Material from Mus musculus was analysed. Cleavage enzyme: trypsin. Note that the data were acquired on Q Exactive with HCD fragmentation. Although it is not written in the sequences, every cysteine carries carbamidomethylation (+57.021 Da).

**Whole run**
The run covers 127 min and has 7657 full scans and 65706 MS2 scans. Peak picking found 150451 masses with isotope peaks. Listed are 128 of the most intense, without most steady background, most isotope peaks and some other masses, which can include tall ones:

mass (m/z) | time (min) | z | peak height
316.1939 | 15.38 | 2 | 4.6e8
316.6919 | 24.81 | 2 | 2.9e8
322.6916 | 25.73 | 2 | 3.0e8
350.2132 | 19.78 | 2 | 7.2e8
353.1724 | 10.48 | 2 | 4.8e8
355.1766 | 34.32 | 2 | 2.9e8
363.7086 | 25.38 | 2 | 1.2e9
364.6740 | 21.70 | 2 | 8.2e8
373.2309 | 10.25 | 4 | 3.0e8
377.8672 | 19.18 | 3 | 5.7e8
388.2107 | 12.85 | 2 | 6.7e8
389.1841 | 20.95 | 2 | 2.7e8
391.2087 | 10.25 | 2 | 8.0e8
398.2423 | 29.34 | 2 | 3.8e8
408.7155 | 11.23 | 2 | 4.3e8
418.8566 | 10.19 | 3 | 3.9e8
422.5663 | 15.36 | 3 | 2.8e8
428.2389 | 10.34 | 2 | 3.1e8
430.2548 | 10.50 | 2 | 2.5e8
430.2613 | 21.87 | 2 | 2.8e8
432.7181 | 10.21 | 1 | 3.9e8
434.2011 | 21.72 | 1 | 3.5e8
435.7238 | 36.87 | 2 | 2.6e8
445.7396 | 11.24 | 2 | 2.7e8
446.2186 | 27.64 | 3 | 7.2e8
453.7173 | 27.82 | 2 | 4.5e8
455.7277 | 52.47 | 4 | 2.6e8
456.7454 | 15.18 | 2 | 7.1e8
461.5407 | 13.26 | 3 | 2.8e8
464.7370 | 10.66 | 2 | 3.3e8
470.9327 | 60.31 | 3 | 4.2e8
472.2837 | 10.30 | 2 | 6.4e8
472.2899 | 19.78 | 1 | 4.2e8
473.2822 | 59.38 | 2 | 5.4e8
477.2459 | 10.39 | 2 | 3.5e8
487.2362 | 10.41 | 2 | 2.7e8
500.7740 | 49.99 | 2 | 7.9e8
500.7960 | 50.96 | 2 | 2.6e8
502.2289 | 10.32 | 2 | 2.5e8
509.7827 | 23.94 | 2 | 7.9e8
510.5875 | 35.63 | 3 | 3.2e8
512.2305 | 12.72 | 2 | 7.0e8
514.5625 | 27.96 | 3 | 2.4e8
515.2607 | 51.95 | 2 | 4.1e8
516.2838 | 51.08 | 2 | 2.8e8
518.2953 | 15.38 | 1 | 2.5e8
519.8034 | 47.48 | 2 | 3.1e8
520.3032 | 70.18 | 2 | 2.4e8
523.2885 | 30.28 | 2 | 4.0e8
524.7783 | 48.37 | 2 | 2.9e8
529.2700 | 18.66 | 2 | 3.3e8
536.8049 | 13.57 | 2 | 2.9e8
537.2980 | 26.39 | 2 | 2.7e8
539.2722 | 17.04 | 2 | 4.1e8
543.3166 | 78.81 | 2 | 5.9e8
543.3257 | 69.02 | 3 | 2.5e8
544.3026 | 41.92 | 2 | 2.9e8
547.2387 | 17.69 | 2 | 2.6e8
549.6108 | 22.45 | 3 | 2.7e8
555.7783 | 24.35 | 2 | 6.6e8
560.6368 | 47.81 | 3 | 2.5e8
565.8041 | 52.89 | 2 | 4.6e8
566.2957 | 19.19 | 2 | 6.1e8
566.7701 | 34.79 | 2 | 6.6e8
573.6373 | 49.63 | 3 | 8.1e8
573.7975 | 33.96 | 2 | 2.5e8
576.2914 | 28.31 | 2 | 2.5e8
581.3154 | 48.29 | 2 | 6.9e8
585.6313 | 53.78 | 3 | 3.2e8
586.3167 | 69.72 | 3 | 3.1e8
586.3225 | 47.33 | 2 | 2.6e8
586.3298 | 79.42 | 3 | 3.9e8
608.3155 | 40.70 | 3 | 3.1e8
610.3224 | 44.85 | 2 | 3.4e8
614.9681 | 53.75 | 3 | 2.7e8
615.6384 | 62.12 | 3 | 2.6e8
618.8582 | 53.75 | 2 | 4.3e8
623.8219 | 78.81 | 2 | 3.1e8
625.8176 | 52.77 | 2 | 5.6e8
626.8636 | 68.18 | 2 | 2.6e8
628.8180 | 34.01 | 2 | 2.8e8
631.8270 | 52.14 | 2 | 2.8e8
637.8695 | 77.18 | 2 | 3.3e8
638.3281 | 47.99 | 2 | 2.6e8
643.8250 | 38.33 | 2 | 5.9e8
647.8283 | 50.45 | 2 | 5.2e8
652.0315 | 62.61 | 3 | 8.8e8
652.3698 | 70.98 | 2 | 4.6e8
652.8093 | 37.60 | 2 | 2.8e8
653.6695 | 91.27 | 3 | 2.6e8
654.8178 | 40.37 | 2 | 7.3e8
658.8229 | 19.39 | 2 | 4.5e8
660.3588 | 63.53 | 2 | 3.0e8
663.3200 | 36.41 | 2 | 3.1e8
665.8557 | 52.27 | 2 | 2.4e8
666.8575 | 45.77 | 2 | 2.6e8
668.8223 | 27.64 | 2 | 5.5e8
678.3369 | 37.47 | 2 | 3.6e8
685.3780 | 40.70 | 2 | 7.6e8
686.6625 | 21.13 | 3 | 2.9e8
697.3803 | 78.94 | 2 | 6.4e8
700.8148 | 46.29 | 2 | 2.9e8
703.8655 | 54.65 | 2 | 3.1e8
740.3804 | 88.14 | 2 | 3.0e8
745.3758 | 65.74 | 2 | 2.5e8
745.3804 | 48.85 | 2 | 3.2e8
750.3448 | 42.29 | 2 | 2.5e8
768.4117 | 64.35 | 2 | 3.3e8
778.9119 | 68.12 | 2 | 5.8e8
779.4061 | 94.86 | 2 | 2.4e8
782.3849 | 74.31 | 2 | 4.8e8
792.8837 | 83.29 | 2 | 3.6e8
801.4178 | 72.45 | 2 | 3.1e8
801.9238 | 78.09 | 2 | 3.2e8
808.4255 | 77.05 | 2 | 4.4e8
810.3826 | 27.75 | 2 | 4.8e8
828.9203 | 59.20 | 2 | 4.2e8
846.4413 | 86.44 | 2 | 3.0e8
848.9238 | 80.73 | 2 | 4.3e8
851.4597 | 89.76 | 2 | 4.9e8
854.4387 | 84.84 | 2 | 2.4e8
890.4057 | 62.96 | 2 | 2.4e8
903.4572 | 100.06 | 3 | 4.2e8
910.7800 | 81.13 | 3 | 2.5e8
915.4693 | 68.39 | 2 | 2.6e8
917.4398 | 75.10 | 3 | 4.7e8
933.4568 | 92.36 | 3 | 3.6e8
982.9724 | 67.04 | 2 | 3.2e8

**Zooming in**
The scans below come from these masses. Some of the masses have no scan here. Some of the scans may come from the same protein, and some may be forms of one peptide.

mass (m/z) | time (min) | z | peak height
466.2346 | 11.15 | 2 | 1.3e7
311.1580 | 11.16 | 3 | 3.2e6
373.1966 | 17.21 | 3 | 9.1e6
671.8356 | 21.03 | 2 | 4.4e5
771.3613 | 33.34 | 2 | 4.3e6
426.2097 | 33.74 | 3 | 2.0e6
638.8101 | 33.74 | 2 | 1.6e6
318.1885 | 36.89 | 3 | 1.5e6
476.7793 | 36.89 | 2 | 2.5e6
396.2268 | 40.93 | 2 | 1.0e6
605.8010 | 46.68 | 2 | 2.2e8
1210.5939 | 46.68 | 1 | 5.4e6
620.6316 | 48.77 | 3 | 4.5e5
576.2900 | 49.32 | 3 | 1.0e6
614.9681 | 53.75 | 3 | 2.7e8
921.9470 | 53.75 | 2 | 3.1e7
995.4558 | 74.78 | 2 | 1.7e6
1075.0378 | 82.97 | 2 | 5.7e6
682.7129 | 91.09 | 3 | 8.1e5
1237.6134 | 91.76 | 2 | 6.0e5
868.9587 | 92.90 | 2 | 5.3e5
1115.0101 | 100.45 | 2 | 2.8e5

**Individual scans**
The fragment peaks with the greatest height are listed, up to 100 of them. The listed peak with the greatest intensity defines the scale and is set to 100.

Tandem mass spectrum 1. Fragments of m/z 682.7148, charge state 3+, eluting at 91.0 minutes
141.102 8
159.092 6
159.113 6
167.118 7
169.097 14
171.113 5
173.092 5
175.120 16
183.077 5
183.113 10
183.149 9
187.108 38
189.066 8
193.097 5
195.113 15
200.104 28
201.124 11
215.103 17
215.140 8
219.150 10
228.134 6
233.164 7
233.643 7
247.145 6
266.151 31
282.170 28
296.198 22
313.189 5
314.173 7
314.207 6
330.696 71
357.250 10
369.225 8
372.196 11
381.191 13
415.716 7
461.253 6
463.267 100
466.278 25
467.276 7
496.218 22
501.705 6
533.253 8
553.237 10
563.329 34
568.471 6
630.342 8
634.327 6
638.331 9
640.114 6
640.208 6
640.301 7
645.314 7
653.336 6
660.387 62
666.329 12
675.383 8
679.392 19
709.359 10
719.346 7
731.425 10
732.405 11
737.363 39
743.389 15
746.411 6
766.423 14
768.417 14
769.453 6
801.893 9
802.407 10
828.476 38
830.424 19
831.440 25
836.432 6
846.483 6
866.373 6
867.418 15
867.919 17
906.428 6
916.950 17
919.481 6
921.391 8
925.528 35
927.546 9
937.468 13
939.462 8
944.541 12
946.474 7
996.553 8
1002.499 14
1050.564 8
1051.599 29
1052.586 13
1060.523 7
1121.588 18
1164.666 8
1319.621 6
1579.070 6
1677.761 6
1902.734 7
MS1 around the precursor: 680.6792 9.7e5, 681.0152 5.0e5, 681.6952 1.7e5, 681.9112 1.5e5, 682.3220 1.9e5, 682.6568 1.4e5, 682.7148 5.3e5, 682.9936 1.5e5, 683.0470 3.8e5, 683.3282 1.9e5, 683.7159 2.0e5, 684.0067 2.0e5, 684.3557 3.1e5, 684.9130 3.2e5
Peak assignments: 141.10 internal AP-28, 159.09 immonium W, 167.12 internal PP-28, 169.10 internal AP, 171.11 internal GL, 175.12 y1, 183.11 b2-18, 195.11 internal PP, 201.12 b2, 215.14 internal TL, 233.64 y4^2, 266.15 internal APP, 282.17 y5^2, 296.20 b3-18, 314.21 b3, 330.70 y6^2, 369.23 y3, 381.19 internal PPW, 463.27 y9^2, 466.28 y4, 496.22 internal PPWN[Deamidated], 563.33 y5, 660.39 y6, 666.33 internal PPWN[Deamidated]GL, 731.43 y7, 828.48 y8, 831.44 y16^2, 925.53 y9, 996.55 y10, 1050.56 b10
Leading candidate: VTLAPPWN[Deamidated]GLAPPAPPPPPR
Confidence: probable, 90%

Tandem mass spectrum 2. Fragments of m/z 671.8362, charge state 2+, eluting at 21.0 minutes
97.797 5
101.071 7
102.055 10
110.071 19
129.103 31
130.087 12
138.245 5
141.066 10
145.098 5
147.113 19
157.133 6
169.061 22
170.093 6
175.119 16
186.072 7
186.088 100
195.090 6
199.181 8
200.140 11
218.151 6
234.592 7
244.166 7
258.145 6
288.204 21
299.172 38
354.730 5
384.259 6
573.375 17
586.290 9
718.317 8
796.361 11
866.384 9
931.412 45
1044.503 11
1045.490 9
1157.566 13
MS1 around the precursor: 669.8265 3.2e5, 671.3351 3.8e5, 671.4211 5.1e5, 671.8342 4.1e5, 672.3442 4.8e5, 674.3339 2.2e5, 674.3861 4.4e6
Peak assignments: 101.07 immonium Q, 102.06 immonium E, 110.07 immonium H, 129.10 y1-18, 130.09 y1-17, 147.11 y1, 169.06 b2-17, 186.09 b2, 258.15 y3-17, 299.17 b3, 586.29 y6, 931.41 y9, 1044.50 y10, 1157.57 y11
Leading candidate: GQLLSEESHSAGK
Confidence: probable, 90%

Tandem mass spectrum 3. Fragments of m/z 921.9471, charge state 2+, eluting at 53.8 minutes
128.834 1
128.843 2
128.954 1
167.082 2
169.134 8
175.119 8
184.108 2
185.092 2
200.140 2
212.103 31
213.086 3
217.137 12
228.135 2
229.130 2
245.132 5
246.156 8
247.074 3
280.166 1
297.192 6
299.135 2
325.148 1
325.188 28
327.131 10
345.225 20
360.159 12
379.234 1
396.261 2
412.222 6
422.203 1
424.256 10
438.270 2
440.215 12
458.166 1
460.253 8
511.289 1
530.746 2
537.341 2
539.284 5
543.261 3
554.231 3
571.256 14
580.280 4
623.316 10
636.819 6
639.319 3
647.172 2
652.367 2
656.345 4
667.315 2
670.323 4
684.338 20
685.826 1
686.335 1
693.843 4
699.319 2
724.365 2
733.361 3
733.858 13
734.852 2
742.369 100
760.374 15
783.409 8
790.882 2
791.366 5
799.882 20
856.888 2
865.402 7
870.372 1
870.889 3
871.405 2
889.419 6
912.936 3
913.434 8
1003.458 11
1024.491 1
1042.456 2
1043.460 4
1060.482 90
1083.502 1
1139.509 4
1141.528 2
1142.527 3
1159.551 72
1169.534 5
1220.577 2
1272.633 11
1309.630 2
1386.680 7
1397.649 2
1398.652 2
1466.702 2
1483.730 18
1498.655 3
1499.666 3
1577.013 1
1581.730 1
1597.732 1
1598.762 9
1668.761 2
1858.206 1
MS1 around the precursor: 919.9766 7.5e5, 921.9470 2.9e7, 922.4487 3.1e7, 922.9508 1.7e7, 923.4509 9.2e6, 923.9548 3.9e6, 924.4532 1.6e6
Peak assignments: 175.12 y1, 184.11 internal PN-28, 185.09 internal DP-28, 200.14 internal NI-28, 212.10 internal PN, 213.09 internal DP, 217.14 a2, 228.14 internal NI, 229.13 y2-17, 245.13 b2, 246.16 y2, 247.07 internal MD, 325.19 internal PNI, 327.13 internal DPN, 345.23 y3, 360.16 b3, 424.26 internal PNIV, 440.22 internal DPNI, 460.25 y4, 530.75 y9^2, 543.26 a5, 554.23 b5-17, 571.26 b5, 580.28 y10^2, 623.32 y5, 636.82 y11^2, 656.35 a6, 667.32 b6-17, 684.34 b6, 693.84 y12^2, 733.36 y13-18^2, 733.86 y13-17^2, 742.37 y13^2, 760.37 y6, 783.41 b7, 790.88 y14-18^2, 791.37 y14-17^2, 799.88 y14^2, 856.89 y15-17^2, 865.40 y15^2, 871.41 y7-18, 889.42 y7, 912.94 precursor-18^2, 913.43 precursor-17^2, 1003.46 y8, 1043.46 y9-17, 1060.48 y9, 1142.53 y10-17, 1159.55 y10, 1220.58 b11, 1272.63 y11, 1386.68 y12, 1466.70 y13-17, 1483.73 y13, 1498.66 b13, 1499.67 b13 iso1, 1581.73 y14-17, 1597.73 b14, 1598.76 y14, 1668.76 b15
Leading candidate: IMDPNIVGNEHYDVAR
Confidence: secure, 99%

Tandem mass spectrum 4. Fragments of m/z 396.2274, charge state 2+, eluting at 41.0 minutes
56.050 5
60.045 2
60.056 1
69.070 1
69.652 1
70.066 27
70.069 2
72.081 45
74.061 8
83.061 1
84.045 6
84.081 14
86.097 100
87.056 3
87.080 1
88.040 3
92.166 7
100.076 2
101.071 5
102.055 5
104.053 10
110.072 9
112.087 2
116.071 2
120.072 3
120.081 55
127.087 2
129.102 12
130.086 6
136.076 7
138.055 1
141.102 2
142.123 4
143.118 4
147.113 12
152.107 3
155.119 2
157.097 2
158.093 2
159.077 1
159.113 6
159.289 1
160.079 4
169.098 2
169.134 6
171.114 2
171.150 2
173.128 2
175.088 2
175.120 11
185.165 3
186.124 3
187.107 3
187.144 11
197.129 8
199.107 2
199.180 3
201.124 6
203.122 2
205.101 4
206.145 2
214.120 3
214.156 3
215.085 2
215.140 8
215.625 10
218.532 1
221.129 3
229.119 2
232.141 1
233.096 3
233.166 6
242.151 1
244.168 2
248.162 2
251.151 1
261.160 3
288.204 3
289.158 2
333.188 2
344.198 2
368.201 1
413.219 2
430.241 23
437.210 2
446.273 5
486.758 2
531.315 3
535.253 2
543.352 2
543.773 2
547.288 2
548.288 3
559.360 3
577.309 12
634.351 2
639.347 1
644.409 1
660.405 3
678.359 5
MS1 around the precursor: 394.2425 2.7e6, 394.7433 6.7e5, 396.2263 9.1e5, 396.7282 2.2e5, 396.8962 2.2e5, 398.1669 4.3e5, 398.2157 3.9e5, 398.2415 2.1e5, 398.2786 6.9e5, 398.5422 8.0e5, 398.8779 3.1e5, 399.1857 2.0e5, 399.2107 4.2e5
Peak assignments: 70.07 immonium P, 74.06 immonium T, 86.10 immonium L/I, 112.09 immonium R-17, 120.08 immonium F, 158.09 y1-17, 159.08 internal TG, 171.11 internal PT-28, 175.12 y1, 187.14 a2, 197.13 b2-18, 199.11 internal PT, 215.14 b2, 215.63 y4^2, 232.14 y2, 289.16 y5^2, 333.19 y3, 344.20 b3-18, 413.22 y4-17, 430.24 y4, 577.31 y5, 678.36 y6
Leading candidate: LTFPTGR
Confidence: secure, 99%

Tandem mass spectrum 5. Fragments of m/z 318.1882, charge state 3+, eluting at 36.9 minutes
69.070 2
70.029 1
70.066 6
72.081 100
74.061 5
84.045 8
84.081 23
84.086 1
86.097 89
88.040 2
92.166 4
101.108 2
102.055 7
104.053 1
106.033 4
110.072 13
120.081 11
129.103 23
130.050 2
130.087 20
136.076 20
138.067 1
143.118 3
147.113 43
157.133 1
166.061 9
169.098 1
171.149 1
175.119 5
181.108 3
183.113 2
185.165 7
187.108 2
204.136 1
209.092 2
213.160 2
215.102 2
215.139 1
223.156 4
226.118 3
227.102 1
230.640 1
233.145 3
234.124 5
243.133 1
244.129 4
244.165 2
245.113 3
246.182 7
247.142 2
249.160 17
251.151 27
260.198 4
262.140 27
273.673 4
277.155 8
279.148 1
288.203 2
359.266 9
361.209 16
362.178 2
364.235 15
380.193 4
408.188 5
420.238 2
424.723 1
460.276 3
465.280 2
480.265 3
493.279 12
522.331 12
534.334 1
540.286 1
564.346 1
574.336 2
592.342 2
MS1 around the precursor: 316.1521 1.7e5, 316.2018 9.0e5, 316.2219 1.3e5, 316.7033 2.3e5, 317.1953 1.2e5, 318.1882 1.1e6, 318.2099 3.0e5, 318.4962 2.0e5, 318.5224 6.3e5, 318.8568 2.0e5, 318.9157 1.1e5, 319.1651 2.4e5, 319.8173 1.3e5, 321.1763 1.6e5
Peak assignments: 72.08 immonium V, 74.06 y1^2, 84.05 immonium E-18, 84.08 immonium K-17, 86.10 immonium L/I, 88.04 immonium D, 101.11 immonium K, 102.06 immonium E, 110.07 immonium H, 129.10 y1-18, 130.09 y1-17, 147.11 y1, 181.11 y3^2, 187.11 internal VD-28, 215.10 internal VD, 215.14 internal LE-28, 223.16 a2, 230.64 y4^2, 243.13 internal LE, 244.13 y2-18, 245.11 y2-17, 247.14 b4^2, 251.15 b2, 262.14 y2, 361.21 y3, 364.24 b3, 380.19 internal HLE, 420.24 y7^2, 460.28 y4, 465.28 a4, 493.28 b4, 574.34 b5-18, 592.34 b5
Leading candidate: IHLEVVDK
Confidence: secure, 99%

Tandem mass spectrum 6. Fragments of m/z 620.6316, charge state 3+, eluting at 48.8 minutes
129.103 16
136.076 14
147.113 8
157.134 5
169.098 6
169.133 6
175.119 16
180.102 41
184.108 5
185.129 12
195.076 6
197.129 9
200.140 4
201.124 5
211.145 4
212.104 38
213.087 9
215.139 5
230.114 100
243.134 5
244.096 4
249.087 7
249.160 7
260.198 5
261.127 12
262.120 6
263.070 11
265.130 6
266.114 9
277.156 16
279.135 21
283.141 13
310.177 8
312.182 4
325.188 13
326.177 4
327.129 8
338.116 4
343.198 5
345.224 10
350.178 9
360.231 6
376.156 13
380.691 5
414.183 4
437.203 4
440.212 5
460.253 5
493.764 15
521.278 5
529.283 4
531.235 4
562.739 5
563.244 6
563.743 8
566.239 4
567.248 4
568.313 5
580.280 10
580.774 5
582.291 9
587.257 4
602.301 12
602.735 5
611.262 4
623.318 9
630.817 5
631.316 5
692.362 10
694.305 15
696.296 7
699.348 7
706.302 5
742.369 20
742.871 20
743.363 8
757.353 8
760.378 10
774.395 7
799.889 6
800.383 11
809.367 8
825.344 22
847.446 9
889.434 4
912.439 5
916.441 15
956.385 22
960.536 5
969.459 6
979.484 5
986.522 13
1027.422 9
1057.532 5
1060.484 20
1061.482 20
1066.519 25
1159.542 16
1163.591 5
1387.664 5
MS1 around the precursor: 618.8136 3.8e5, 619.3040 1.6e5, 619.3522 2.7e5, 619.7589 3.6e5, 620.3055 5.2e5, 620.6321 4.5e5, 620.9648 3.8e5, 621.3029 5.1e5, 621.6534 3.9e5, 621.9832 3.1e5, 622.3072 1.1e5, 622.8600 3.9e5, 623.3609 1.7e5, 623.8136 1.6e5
Peak assignments: 136.08 immonium Y, 175.12 y1, 197.13 b2-64, 261.13 b2, 345.22 y3, 376.16 b3, 380.69 y6^2, 460.25 y4, 580.28 y10^2, 587.26 b5, 623.32 y5, 742.37 y13^2, 742.87 y13^2 iso1, 760.38 y6, 799.89 y14^2, 1060.48 y9, 1061.48 y9 iso1, 1159.54 y10
Leading candidate: IM[Oxidation]DPNIVGNEHYDVAR via the M+1 peak
Confidence: probable, 85%

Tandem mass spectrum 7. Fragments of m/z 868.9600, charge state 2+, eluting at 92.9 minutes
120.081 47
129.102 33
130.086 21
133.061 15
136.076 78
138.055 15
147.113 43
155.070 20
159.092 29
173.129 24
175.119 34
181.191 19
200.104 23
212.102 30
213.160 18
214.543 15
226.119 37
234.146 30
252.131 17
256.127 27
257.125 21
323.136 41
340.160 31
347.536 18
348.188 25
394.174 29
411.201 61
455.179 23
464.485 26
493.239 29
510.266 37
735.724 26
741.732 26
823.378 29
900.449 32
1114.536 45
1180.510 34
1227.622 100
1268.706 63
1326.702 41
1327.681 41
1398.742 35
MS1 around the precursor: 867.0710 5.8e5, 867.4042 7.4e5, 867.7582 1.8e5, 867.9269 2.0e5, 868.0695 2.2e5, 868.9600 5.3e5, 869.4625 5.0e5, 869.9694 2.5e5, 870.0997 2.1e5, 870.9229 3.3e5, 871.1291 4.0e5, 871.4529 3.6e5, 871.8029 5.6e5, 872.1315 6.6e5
Peak assignments: 120.08 immonium F, 129.10 y1-18, 130.09 y1-17, 136.08 immonium Y, 147.11 y1, 200.10 internal QA, 212.10 b2, 213.16 internal VL, 226.12 internal PQ, 234.15 y2, 323.14 b3-17, 340.16 b3, 348.19 y3, 394.17 b4-17, 411.20 b4, 493.24 b5-17, 510.27 b5, 900.45 y7, 1114.54 y9, 1227.62 y10, 1326.70 y11
Leading candidate: NPQAVLDVLEFYNSK
Confidence: probable, 90%

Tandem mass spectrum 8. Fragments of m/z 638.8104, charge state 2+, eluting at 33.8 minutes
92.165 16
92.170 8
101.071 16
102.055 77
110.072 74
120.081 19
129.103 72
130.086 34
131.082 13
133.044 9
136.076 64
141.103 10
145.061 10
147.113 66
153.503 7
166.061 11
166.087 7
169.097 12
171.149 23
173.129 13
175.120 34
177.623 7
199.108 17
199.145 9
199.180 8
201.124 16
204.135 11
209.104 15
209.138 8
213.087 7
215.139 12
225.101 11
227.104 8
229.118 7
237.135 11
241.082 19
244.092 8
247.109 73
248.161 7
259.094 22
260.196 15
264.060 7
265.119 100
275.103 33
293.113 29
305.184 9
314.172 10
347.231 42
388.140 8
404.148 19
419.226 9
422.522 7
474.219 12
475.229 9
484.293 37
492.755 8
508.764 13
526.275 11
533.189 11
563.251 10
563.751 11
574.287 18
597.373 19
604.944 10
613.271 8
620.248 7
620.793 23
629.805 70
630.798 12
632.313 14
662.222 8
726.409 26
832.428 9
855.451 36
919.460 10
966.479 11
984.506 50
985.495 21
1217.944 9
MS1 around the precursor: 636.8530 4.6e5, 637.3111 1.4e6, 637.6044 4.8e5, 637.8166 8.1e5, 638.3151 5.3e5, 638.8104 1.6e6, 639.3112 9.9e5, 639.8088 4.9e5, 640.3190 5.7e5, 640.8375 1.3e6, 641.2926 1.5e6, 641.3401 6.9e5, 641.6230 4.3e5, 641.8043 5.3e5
Peak assignments: 102.06 a1, 110.07 immonium H, 129.10 y1-18, 130.09 y1-17, 136.08 immonium Y, 147.11 y1, 173.13 internal SL-28, 201.12 internal SL, 225.10 internal HS, 241.08 internal EE-18, 259.09 internal EE, 260.20 y2, 265.12 a2, 275.10 b2-18, 293.11 b2, 347.23 y3, 404.15 b3-18, 419.23 y7-18^2, 484.29 y4, 492.76 y8^2, 533.19 b4-18, 574.29 y9^2, 597.37 y5, 629.81 precursor-18^2, 662.22 b5-18, 726.41 y6, 855.45 y7, 966.48 y8-18, 984.51 y8
Leading candidate: EYEEEIHSLK
Confidence: secure, 99%

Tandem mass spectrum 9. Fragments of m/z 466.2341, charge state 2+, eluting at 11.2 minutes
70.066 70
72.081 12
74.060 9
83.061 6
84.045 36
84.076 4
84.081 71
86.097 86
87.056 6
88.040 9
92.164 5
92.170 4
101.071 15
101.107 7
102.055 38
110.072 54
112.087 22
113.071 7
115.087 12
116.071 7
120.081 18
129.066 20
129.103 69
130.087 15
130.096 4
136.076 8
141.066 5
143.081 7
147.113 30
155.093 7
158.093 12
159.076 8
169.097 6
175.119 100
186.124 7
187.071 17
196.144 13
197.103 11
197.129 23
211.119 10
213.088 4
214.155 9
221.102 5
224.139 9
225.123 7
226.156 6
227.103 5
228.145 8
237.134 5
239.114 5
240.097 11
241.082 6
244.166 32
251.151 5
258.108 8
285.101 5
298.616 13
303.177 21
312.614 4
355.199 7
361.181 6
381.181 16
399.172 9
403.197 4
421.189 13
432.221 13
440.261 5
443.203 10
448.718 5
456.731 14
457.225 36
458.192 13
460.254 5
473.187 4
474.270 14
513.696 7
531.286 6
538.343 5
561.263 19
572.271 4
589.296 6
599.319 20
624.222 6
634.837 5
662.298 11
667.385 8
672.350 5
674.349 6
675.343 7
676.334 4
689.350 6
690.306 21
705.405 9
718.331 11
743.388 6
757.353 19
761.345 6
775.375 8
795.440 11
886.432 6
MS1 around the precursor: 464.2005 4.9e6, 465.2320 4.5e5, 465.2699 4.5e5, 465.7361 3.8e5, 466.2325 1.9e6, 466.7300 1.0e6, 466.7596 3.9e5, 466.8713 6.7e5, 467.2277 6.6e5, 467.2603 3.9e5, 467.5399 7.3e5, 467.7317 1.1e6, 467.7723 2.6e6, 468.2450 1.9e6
Peak assignments: 84.05 immonium E-18, 86.10 immonium L/I, 88.04 immonium D, 102.06 immonium E, 112.09 immonium R-17, 158.09 y1-17, 175.12 y1, 197.10 b2-17, 361.18 y3, 457.23 precursor-18^2, 458.19 b4, 474.27 y4, 572.27 y5-17, 589.30 y5, 718.33 y6, 757.35 b7
Leading candidate: GREDIADR
Confidence: probable, 85%
Competing matches: QLEEEQR (outside chance, 10%)

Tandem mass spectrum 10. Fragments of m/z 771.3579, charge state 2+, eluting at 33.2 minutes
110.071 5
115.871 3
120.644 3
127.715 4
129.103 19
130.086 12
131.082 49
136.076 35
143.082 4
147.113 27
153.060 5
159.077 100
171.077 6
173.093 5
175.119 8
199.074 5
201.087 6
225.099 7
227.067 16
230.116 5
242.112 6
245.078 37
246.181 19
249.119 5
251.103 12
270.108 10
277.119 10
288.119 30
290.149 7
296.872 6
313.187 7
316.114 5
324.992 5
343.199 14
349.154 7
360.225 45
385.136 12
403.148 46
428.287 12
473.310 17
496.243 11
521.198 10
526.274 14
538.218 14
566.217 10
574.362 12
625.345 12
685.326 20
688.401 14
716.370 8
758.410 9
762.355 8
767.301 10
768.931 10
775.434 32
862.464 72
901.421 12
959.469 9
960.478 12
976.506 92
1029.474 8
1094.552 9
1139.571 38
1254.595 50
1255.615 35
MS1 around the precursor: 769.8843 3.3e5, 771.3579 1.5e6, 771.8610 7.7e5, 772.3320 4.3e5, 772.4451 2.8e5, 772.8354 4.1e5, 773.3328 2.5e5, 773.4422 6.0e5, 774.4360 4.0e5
Peak assignments: 129.10 y1-18, 130.09 y1-17, 131.08 a2, 136.08 immonium Y, 147.11 y1, 159.08 b2, 173.09 internal AE-28, 201.09 internal AE, 227.07 internal ED-18, 245.08 internal ED, 246.18 y2, 270.11 b3-18, 288.12 b3, 316.11 internal AED, 343.20 y3-17, 360.23 y3, 385.14 b4-18, 403.15 b4, 473.31 y4, 538.22 a5, 566.22 b5, 574.36 y5, 688.40 y6, 758.41 y7-17, 762.36 precursor-18^2, 775.43 y7, 862.46 y8, 976.51 y9, 1139.57 y10, 1254.60 y11
Leading candidate: SAEDYNSSNTLNVK
Confidence: secure, 99%

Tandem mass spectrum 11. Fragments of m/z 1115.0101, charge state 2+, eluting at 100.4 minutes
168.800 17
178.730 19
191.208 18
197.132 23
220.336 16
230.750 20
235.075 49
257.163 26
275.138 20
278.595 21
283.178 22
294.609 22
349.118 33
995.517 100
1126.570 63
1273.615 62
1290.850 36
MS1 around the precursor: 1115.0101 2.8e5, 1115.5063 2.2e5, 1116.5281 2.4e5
Peak assignments: 235.08 b2, 257.16 y2-18, 349.12 b3, 995.52 y8, 1126.57 y9, 1273.62 y10
Leading candidate: M[Oxidation]SNYDTDLFMPYFEAIQK
Confidence: probable, 90%

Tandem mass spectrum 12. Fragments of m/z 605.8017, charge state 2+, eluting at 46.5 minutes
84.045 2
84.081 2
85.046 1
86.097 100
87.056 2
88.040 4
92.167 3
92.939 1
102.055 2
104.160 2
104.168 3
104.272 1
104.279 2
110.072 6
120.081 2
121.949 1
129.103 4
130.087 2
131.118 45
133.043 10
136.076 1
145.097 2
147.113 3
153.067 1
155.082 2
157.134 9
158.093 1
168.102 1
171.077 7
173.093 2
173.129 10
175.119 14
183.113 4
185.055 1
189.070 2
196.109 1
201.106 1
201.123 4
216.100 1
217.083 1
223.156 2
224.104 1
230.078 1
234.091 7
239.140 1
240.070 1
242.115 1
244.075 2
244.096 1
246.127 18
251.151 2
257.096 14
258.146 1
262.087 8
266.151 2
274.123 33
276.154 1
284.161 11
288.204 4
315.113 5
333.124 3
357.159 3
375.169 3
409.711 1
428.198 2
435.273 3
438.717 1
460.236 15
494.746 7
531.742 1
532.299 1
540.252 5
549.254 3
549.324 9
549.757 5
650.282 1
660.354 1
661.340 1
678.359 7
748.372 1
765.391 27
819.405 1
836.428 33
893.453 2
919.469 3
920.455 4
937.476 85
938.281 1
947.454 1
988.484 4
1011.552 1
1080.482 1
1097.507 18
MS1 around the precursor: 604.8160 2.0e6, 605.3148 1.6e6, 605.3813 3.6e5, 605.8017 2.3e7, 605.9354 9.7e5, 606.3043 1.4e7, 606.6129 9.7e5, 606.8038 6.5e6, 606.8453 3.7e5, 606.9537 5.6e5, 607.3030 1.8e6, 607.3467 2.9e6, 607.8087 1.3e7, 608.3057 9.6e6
Peak assignments: 84.05 immonium E-18, 86.10 immonium L/I, 87.06 immonium N, 102.06 immonium E, 120.08 immonium F, 133.04 immonium C(cam), 145.10 internal TA-28, 155.08 internal TA-18, 158.09 y1-17, 173.09 internal TA, 175.12 y1, 217.08 internal SE, 234.09 internal CT-28, 244.08 internal CT-18, 246.13 a2, 262.09 internal CT, 274.12 b2, 288.20 y2, 315.11 internal CTA-18, 333.12 internal CTA, 357.16 b3-18, 375.17 b3, 409.71 y7-18^2, 428.20 b4-18, 435.27 y3, 460.24 y8-18^2, 540.25 y9-18^2, 549.25 y9^2, 660.35 y5-18, 678.36 y5, 765.39 y6, 819.41 y7-17, 836.43 y7, 919.47 y8-18, 920.46 y8-17, 937.48 y8, 1080.48 y9-17, 1097.51 y9
Leading candidate: ICTASENFLR
Confidence: secure, 99%

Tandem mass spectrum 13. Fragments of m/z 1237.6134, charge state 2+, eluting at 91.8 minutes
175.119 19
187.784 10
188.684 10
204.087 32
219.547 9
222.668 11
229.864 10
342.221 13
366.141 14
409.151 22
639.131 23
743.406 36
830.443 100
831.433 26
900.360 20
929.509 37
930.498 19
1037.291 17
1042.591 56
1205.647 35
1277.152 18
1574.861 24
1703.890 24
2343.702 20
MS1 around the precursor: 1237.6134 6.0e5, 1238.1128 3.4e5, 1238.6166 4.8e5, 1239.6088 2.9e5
Peak assignments: 175.12 y1, 409.15 b3, 743.41 y6, 830.44 y7, 900.36 b7, 929.51 y8, 1042.59 y9, 1205.65 y10, 1574.86 y14, 1703.89 y15
Leading candidate: TFCFTNEGQALYLVSPTEIQR
Confidence: probable, 90%

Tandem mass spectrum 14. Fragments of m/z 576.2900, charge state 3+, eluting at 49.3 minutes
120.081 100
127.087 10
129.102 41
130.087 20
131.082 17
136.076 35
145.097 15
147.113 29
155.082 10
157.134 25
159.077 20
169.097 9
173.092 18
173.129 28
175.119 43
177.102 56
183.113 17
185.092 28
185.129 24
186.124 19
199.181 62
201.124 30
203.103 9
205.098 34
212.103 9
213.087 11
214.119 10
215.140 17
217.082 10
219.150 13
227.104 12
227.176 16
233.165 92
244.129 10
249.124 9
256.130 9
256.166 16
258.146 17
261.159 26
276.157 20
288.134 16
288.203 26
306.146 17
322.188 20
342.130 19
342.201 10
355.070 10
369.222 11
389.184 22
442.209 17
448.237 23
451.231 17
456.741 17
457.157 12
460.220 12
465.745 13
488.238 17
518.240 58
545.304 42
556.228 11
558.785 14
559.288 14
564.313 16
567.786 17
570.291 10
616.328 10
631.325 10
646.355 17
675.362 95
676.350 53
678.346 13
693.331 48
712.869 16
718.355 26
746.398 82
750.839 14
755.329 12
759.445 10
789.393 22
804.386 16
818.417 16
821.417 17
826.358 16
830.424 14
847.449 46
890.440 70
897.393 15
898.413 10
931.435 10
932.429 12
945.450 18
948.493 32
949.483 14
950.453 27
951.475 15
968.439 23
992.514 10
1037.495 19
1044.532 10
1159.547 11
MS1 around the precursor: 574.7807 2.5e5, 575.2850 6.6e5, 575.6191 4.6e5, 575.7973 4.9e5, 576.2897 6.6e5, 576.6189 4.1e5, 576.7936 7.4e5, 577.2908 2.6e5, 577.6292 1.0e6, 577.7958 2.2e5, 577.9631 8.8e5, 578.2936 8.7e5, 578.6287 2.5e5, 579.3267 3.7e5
Peak assignments: 129.10 y1-18, 130.09 y1-17, 147.11 y1, 199.18 a2, 227.18 b2, 258.15 y2-18, 276.16 y2, 342.20 b3, 488.24 y4, 570.29 precursor-18^3, 616.33 y5, 693.33 y12^2, 750.84 y13^2, 830.42 y7, 945.45 y8, 1044.53 y9, 1159.55 y10
Leading candidate: LLDPEDVDVDKPDEK
Confidence: probable, 90%

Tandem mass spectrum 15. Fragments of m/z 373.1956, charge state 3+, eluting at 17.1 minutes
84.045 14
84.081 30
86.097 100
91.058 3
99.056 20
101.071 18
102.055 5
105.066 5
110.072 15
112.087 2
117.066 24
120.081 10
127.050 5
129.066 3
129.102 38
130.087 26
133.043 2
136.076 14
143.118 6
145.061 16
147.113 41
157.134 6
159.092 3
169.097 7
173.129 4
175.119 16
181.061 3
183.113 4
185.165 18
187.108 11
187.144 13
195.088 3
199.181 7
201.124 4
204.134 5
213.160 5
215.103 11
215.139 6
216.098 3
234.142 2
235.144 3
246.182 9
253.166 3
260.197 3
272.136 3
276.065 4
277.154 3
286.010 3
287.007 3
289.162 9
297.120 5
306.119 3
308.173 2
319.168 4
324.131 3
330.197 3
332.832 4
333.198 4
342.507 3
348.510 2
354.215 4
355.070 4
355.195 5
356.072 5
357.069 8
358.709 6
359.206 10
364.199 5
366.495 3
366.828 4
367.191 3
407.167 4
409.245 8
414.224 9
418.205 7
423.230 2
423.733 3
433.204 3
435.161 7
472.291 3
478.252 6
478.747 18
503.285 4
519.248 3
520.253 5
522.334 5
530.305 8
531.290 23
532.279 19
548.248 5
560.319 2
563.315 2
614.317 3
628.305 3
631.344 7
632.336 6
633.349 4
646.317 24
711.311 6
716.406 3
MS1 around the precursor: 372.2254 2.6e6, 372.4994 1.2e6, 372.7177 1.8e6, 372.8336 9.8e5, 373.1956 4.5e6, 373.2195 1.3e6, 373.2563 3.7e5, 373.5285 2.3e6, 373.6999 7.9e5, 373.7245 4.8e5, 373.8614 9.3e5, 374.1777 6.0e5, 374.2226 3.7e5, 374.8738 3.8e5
Peak assignments: 84.05 immonium E-18, 84.08 immonium K-17, 86.10 immonium L/I, 101.07 immonium Q, 102.06 immonium E, 110.07 immonium H, 117.07 a2, 127.05 b2-18, 129.10 y1-18, 130.09 y1-17, 136.08 immonium Y, 145.06 b2, 147.11 y1, 246.18 y2, 306.12 internal EGH-18, 308.17 internal GHI, 324.13 internal EGH, 330.20 y5^2, 358.71 y6^2, 367.19 precursor-18^3, 409.25 y3, 414.22 y7-18^2, 423.23 y7^2, 478.25 y8-18^2, 478.75 y8-17^2, 522.33 y4, 716.41 y6
Leading candidate: GSQEGHIYVK
Confidence: secure, 99%

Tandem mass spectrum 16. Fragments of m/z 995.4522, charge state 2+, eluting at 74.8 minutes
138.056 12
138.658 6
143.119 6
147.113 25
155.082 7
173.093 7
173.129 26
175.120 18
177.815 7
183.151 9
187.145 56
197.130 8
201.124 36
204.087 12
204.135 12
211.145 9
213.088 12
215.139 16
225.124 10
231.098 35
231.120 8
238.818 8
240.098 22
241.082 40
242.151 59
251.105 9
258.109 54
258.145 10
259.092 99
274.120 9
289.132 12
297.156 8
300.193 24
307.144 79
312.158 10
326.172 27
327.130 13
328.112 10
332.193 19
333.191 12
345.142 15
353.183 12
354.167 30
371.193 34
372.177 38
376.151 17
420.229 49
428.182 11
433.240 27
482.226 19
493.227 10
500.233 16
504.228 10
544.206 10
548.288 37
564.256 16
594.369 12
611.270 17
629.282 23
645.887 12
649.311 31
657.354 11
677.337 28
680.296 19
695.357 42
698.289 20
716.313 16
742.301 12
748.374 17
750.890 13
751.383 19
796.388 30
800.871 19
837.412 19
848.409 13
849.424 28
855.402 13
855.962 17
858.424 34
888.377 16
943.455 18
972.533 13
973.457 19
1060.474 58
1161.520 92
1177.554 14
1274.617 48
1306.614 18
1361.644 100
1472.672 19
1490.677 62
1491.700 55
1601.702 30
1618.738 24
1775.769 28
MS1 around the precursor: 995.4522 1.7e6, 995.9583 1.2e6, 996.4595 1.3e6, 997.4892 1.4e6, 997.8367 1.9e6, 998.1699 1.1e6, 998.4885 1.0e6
Peak assignments: 147.11 y1, 173.13 internal SL-28, 187.15 internal LT-28, 197.13 internal LT-18, 201.12 internal SL, 215.14 internal LT, 231.10 a2, 240.10 internal QE-18, 241.08 b2-18, 242.15 internal IQ, 258.11 internal QE, 259.09 b2, 289.13 y2-18, 307.14 y2, 327.13 internal QES-18, 345.14 internal QES, 353.18 internal EIQ-18, 354.17 b3-18, 371.19 internal EIQ, 372.18 b3, 420.23 y3, 482.23 b4-18, 500.23 b4, 548.29 y4, 611.27 b5-18, 629.28 b5, 695.36 y5, 698.29 b6-18, 716.31 b6, 800.87 y13-18^2, 858.42 y6, 973.46 y7, 1060.47 y8, 1161.52 y9, 1274.62 y10, 1361.64 y11, 1472.67 y12-18, 1490.68 y12, 1601.70 y13-17, 1618.74 y13
Leading candidate: EEIQESLTSDYFQICK
Confidence: probable, 90%

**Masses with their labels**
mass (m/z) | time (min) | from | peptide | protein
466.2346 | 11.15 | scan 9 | GREDIADR | Syngap1
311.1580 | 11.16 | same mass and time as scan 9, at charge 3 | GREDIADR | Syngap1
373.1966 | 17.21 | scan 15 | GSQEGHIYVK | Opalin
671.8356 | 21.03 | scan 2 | GQLLSEESHSAGK | Syne1
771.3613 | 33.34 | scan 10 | SAEDYNSSNTLNVK | Pak1
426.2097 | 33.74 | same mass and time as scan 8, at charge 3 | EYEEEIHSLK | Syngap1
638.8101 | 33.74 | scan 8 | EYEEEIHSLK | Syngap1
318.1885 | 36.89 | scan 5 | IHLEVVDK | Scn1b
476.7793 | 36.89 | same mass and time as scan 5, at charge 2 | IHLEVVDK | Scn1b
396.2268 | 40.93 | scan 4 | LTFPTGR | Plbd2
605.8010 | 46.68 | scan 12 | ICTASENFLR | Gpm6a
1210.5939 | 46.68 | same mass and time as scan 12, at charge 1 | ICTASENFLR | Gpm6a
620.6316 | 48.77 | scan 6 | IM[Oxidation]DPNIVGNEHYDVAR via the M+1 peak | Atp5f1b
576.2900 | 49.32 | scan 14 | LLDPEDVDVDKPDEK | Syne1
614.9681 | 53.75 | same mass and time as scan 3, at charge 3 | IMDPNIVGNEHYDVAR | Atp5f1b
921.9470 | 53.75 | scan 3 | IMDPNIVGNEHYDVAR | Atp5f1b
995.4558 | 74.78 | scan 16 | EEIQESLTSDYFQICK | Stxbp5l
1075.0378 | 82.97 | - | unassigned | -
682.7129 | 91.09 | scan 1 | VTLAPPWN[Deamidated]GLAPPAPPPPPR | Syngap1
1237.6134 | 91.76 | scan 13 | TFCFTNEGQALYLVSPTEIQR | Stxbp5l
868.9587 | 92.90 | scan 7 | NPQAVLDVLEFYNSK | Pak1
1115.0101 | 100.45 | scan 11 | M[Oxidation]SNYDTDLFMPYFEAIQK | Aars1

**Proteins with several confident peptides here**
- Scans 1, 8 and 9: 3 peptides of Ras/Rap GTPase-activating protein SynGAP (Syngap1, F6SEU4). These scans cover residues 580-587, 1194-1203 and 1306-1325 of its 1340 residues.
- Scans 2 and 14: 2 peptides of Nesprin-1 (Syne1, Q6ZWR6). These scans cover residues 255-269 and 2579-2591 of its 8799 residues.
- Scans 7 and 10: 2 peptides of Serine/threonine-protein kinase PAK 1 (Pak1, O88643). These scans cover residues 120-134 and 149-162 of its 545 residues.
- Scans 13 and 16: 2 peptides of Syntaxin-binding protein 5-like (Stxbp5l, Q5DQR4). These scans cover residues 47-62 and 1029-1049 of its 1185 residues.